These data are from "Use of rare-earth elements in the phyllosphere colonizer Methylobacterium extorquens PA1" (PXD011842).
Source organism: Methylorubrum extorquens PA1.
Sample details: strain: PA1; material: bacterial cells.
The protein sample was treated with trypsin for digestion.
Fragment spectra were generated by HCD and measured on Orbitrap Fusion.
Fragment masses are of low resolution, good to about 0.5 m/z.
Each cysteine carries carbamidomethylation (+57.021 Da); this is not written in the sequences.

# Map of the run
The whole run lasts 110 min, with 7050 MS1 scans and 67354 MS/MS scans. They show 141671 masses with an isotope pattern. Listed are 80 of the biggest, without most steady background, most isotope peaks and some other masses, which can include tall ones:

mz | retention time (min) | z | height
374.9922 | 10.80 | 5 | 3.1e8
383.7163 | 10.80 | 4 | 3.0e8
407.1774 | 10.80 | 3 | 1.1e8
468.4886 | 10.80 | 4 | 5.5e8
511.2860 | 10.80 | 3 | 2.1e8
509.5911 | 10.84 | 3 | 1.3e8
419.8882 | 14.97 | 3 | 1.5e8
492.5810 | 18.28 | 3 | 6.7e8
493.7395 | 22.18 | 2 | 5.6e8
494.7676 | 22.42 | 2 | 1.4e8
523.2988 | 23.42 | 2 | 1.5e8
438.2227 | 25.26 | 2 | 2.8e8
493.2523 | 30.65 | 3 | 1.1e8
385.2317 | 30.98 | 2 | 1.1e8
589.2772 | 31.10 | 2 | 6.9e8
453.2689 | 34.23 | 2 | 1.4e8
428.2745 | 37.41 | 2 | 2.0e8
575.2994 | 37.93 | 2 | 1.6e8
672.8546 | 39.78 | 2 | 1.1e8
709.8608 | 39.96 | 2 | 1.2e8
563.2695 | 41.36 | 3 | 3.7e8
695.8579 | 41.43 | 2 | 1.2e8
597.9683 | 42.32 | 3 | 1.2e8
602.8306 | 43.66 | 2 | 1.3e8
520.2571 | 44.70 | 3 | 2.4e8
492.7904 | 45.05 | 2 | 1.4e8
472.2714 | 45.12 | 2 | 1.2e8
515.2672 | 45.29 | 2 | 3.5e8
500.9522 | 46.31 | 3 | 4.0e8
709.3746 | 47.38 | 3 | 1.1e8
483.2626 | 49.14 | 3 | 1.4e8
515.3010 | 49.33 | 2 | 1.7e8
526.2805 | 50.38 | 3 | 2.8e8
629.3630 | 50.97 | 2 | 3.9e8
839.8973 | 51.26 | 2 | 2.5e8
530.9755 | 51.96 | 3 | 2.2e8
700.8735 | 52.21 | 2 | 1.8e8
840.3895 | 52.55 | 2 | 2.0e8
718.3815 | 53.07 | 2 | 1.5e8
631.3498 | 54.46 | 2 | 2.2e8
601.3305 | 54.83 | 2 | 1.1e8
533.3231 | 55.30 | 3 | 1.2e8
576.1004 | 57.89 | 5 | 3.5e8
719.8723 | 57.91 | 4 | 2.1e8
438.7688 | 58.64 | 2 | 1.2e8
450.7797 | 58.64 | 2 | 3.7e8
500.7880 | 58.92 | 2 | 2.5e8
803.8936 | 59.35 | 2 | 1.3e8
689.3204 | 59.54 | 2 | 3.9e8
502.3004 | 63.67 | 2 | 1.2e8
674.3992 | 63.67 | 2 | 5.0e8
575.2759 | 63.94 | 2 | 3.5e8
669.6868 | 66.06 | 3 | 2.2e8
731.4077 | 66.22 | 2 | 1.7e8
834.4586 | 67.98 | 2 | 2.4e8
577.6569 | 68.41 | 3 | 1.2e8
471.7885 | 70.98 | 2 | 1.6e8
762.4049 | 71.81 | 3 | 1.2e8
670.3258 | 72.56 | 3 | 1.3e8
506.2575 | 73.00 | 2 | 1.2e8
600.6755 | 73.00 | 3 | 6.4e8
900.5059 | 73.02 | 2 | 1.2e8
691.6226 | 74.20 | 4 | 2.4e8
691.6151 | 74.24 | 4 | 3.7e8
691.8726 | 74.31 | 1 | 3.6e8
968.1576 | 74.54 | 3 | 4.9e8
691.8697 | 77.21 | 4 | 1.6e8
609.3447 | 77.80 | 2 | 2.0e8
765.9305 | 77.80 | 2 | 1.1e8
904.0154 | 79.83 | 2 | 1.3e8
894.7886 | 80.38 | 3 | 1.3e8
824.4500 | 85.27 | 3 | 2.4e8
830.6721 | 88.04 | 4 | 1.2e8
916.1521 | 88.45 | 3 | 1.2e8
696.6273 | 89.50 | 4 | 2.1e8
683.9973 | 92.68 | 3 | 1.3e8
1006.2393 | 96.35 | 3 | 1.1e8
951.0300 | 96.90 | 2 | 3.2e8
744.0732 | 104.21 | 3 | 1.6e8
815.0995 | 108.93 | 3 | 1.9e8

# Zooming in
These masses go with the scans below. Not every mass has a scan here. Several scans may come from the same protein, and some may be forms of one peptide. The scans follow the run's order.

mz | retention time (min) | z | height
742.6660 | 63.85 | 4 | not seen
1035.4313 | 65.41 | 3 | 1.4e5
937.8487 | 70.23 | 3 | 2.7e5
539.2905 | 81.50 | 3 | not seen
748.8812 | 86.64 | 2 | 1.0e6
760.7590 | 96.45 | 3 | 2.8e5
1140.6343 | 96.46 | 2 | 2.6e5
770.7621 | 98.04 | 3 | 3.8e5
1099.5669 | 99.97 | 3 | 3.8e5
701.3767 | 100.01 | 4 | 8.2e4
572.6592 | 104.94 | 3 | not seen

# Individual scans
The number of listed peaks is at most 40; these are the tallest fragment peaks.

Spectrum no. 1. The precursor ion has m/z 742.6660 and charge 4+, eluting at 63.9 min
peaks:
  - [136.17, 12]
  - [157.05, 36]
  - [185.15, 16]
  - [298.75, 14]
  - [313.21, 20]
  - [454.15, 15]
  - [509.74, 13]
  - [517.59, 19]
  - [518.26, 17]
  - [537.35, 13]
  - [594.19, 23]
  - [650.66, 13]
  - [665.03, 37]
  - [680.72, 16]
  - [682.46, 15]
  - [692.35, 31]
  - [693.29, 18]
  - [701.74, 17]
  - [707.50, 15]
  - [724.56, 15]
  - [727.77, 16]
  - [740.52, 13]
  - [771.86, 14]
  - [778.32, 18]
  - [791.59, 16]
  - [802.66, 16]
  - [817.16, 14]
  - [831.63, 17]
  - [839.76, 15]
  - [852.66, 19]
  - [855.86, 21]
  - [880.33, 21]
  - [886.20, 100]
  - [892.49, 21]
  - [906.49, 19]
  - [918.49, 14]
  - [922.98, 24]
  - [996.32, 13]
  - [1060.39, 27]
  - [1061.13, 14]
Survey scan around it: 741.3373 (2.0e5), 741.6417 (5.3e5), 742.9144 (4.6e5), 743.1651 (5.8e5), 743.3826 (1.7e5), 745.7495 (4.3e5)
Peptide matches:
1. AIQPQVLVSVTKPVSQSVTVSGEAAMGKR - 60%
Assigned peaks: 157.05 [a2 or y1-H2O], 185.15 [b2], 313.21 [b3], 831.63 [b8-H2O], 852.66 [y17^2+], 886.20 [y26^3+], 906.49 [y9], 918.49 [b9-H2O], 1060.39 [y21^2+]

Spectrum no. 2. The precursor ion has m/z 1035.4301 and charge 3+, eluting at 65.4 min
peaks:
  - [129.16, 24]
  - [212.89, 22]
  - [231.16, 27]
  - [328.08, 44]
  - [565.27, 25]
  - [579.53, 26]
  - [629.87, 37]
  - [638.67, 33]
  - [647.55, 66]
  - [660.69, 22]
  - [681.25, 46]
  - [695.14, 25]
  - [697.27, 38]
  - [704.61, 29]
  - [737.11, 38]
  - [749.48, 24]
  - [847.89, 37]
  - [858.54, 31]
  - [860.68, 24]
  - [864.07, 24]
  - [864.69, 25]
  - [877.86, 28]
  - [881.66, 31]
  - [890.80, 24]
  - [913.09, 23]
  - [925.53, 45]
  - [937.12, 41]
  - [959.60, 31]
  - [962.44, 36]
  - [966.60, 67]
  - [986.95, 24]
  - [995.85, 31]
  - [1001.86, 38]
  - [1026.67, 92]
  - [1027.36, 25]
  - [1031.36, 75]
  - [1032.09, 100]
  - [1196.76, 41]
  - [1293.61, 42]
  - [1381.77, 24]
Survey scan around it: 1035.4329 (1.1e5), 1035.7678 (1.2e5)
Peptide matches: not identified

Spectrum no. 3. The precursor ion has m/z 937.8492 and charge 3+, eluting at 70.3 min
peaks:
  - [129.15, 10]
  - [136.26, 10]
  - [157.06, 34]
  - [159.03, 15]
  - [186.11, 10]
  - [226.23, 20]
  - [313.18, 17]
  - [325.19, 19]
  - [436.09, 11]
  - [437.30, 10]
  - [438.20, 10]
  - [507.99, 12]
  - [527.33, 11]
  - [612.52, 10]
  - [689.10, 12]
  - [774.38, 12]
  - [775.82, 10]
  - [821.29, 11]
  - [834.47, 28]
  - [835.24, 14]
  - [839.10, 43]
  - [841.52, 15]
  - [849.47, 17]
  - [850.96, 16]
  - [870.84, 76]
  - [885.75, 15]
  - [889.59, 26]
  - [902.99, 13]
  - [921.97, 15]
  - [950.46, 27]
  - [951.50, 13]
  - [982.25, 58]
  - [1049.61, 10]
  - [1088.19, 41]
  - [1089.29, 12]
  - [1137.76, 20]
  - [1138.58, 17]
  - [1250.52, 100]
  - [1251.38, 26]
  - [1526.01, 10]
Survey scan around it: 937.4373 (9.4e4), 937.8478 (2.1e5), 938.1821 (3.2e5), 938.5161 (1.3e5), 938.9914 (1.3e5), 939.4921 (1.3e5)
Peptide matches:
1. AIQPQVLVSVTKPVSQSVTVSGEAAMGK - 90%
Assigned peaks: 129.15 [y1-H2O], 157.06 [a2], 186.11 [y2-H2O], 313.18 [b3], 774.38 [y16^2+ or b15^2+], 849.47 [y9 or b8], 870.84 [y26-H2O^3+ or y26-NH3^3+], 950.46 [y10], 951.50 [y10 iso1], 982.25 [y20^2+ or b19^2+], 1049.61 [y11], 1088.19 [y22^2+], 1137.76 [y23^2+], 1250.52 [y25^2+]

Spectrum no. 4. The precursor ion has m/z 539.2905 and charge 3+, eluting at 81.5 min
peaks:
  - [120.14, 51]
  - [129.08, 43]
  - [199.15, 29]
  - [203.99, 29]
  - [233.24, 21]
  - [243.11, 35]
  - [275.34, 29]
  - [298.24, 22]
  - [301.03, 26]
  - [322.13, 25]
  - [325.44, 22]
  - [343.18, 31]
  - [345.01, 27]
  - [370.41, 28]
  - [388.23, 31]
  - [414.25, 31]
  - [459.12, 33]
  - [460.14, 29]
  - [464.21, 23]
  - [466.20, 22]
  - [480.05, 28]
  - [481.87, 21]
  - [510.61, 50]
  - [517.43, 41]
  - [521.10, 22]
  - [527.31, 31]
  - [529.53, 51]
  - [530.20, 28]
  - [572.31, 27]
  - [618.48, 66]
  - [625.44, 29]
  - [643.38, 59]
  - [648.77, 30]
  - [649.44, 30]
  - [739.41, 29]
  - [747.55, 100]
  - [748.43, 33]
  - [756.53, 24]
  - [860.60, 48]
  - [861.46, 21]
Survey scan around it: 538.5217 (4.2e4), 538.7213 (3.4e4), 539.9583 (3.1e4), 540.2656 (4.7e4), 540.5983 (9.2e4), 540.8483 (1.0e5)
Peptide matches:
1. TQDVQALIETELAGK - 99%
Assigned peaks: 275.34 [y3], 370.41 [y4-H2O], 388.23 [y4], 517.43 [y5], 572.31 [b5], 618.48 [y6], 625.44 [b6-H2O], 643.38 [b6], 747.55 [y7], 748.43 [y7 iso1], 756.53 [b7], 860.60 [y8], 861.46 [y8 iso1]

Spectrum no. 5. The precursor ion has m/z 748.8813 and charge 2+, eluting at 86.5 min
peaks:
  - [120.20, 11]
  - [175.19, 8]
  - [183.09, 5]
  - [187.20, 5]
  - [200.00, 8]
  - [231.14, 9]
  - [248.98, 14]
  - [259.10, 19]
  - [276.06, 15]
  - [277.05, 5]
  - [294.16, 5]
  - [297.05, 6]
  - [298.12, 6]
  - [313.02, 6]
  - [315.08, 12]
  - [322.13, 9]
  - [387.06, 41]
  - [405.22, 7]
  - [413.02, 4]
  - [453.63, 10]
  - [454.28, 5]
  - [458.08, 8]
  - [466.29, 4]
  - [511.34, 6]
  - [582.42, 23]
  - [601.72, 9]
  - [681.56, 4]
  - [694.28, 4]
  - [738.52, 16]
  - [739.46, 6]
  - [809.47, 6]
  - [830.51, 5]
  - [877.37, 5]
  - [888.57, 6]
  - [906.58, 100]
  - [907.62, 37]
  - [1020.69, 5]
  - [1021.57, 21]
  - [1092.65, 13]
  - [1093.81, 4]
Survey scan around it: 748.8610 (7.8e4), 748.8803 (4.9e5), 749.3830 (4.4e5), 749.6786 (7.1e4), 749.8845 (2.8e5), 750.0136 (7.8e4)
Peptide matches:
1. EFQADPAGVFIFR - 99%
Assigned peaks: 120.20 [imm. F], 175.19 [y1], 259.10 [b2-H2O], 322.13 [y2], 405.22 [b3], 453.63 [y8^2+], 511.34 [y9^2+], 582.42 [y4], 681.56 [y5], 738.52 [y6], 739.46 [y6 iso1], 809.47 [y7], 888.57 [y8-H2O], 906.58 [y8], 907.62 [y8 iso1], 1021.57 [y9], 1092.65 [y10], 1093.81 [y10 iso1]

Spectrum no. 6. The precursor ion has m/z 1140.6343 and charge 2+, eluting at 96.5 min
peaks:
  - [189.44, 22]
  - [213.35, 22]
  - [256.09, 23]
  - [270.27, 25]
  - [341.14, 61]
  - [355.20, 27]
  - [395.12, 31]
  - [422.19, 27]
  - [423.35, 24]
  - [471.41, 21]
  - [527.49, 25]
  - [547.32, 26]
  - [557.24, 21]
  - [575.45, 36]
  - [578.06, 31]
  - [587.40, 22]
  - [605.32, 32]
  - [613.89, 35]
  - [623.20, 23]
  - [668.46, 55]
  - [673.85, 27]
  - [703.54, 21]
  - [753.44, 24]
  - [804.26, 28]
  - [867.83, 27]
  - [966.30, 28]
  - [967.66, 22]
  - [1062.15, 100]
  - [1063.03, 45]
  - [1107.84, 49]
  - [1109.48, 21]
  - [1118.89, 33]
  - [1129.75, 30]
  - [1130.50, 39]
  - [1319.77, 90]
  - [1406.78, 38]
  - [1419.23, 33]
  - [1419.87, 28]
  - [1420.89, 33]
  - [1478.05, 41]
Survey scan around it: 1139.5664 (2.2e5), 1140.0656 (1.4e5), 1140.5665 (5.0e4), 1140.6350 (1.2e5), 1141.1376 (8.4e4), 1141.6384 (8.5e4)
Peptide matches:
1. VLGVFSTVASPIAAGASIYTVTR - 90%
Assigned peaks: 213.35 [b2], 270.27 [b3], 575.45 [a6], 967.66 [y9], 1109.48 [y11], 1319.77 [y13], 1406.78 [y14], 1478.05 [y15]

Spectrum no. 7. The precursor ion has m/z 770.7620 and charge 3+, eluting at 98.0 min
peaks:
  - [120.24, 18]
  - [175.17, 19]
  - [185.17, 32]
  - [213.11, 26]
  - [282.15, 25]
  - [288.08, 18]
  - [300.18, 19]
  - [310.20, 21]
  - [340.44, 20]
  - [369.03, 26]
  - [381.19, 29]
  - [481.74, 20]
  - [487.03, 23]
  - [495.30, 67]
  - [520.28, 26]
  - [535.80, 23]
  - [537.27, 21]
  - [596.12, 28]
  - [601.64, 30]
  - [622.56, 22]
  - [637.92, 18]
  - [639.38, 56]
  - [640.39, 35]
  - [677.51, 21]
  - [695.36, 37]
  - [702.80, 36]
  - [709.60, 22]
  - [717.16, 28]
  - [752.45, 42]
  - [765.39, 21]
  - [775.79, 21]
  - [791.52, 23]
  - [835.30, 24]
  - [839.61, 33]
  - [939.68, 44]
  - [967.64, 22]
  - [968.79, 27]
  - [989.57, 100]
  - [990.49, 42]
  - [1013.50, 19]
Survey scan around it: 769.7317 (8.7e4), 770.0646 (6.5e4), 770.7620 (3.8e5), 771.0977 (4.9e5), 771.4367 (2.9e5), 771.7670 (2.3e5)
Peptide matches:
1. VLSVFSTVASPIAAGASIYTVTR - 90%
Assigned peaks: 120.24 [imm. F], 175.17 [y1], 185.17 [a2], 213.11 [b2], 282.15 [b3-H2O], 300.18 [b3], 381.19 [b4-H2O], 535.80 [b11-H2O^2+], 601.64 [b12^2+], 639.38 [y5], 752.45 [y6], 839.61 [y7 or y17^2+], 967.64 [y9], 968.79 [b20^2+]

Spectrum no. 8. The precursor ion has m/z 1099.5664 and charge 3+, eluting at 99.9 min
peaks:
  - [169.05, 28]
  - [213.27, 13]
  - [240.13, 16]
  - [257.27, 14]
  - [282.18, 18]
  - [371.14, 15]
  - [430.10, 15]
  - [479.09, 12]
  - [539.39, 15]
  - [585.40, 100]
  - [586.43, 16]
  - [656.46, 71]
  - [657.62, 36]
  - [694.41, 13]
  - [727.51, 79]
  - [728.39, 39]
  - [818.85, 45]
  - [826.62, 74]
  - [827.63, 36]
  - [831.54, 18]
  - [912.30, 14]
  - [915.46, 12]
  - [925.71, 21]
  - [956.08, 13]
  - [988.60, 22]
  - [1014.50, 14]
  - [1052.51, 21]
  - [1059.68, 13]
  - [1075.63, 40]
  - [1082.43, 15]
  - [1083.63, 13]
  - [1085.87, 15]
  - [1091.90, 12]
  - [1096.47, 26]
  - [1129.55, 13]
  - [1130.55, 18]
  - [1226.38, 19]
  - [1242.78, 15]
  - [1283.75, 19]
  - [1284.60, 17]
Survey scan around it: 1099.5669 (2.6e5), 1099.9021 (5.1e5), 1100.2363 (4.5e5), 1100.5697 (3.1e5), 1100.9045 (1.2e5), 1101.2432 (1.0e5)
Peptide matches:
1. LGGACDLEVVDIYQQPALAGEDGVVAAPTLVR - 90%
Assigned peaks: 257.27 [y2-NH3], 585.40 [y5], 586.43 [y5 iso1], 656.46 [y6], 657.62 [y6 iso1], 727.51 [y7], 728.39 [y7 iso1], 818.85 [y17^2+], 826.62 [y8], 827.63 [y8 iso1], 831.54 [b15^2+], 915.46 [b9], 925.71 [y9], 1014.50 [b10], 1075.63 [y21-H2O^2+], 1129.55 [b11], 1242.78 [b12], 1283.75 [y13], 1284.60 [y13 iso1]

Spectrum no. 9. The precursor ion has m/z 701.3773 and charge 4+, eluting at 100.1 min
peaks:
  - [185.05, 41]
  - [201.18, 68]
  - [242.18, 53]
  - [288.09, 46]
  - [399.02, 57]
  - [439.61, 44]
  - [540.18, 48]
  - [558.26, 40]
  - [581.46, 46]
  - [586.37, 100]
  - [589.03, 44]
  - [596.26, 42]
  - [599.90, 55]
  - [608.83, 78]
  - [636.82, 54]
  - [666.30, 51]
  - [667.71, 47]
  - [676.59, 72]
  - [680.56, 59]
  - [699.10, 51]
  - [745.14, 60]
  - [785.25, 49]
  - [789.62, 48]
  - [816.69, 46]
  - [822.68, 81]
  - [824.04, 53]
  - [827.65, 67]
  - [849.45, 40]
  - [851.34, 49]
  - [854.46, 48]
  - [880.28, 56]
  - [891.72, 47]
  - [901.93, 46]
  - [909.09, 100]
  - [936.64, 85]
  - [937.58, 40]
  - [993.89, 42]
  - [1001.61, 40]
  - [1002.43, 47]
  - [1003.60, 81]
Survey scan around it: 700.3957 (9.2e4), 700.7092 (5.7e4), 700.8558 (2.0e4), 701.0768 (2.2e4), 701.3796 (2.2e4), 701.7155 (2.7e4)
Peptide matches: none found

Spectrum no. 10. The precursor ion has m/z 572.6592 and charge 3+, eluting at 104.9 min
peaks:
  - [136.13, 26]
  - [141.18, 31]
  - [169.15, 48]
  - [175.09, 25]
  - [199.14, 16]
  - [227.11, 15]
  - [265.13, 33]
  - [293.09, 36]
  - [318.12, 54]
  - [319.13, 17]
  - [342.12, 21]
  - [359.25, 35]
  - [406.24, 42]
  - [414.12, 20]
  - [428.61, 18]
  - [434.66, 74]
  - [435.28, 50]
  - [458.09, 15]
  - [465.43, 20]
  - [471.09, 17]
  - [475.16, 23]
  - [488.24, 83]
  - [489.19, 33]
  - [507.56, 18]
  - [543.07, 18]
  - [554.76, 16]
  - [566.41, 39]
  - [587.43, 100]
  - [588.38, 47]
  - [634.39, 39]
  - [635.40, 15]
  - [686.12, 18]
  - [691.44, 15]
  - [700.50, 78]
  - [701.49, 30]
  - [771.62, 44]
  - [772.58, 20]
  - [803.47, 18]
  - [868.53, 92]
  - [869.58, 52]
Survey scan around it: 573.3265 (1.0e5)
Peptide matches:
1. YEIIDITPALVEALR - 99%
Assigned peaks: 136.13 [imm. Y], 175.09 [y1], 265.13 [a2], 293.09 [b2], 359.25 [y3], 406.24 [b3], 434.66 [y8^2+], 488.24 [y4], 489.19 [y4 iso1], 587.43 [y5], 588.38 [y5 iso1], 634.39 [b5], 635.40 [b5 iso1], 700.50 [y6], 701.49 [y6 iso1], 771.62 [b14^2+ or y7], 868.53 [y8], 869.58 [y8 iso1]

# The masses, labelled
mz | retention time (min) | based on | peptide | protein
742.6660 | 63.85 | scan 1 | AIQPQVLVSVTKPVSQSVTVSGEAAMGKR (uncertain) | Polysaccharide export protein (A0AAX3W8Q2), if the peptide is right
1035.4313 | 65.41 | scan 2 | unknown | -
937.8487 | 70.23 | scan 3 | AIQPQVLVSVTKPVSQSVTVSGEAAMGK | Polysaccharide export protein (A0AAX3W8Q2)
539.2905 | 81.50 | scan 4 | TQDVQALIETELAGK | Polysaccharide export protein (A0AAX3W8Q2)
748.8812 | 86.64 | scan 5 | EFQADPAGVFIFR | Polysaccharide export protein (A0AAX3W8Q2)
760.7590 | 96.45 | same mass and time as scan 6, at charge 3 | VLGVFSTVASPIAAGASIYTVTR | a variant or close relative of Polysaccharide export protein (A0AAX3W8Q2)
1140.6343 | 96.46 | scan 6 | VLGVFSTVASPIAAGASIYTVTR | a variant or close relative of Polysaccharide export protein (A0AAX3W8Q2)
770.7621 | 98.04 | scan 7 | VLSVFSTVASPIAAGASIYTVTR | Polysaccharide export protein (A0AAX3W8Q2)
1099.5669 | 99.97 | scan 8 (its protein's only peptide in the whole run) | LGGACDLEVVDIYQQPALAGEDGVVAAPTLVR | Circadian clock KaiB family protein (A0AAX3WET4) (rests on one peptide)
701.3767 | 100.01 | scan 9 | unknown | -
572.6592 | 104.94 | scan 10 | YEIIDITPALVEALR | Polysaccharide export protein (A0AAX3W8Q2)

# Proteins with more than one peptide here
- Scans 3, 4, 5, 6, 7 and 10: 6 peptides of Polysaccharide export protein (KEC54_14345, A0AAX3W8Q2, Methylorubrum extorquens) or of its close relatives. Scan 1 may belong here too.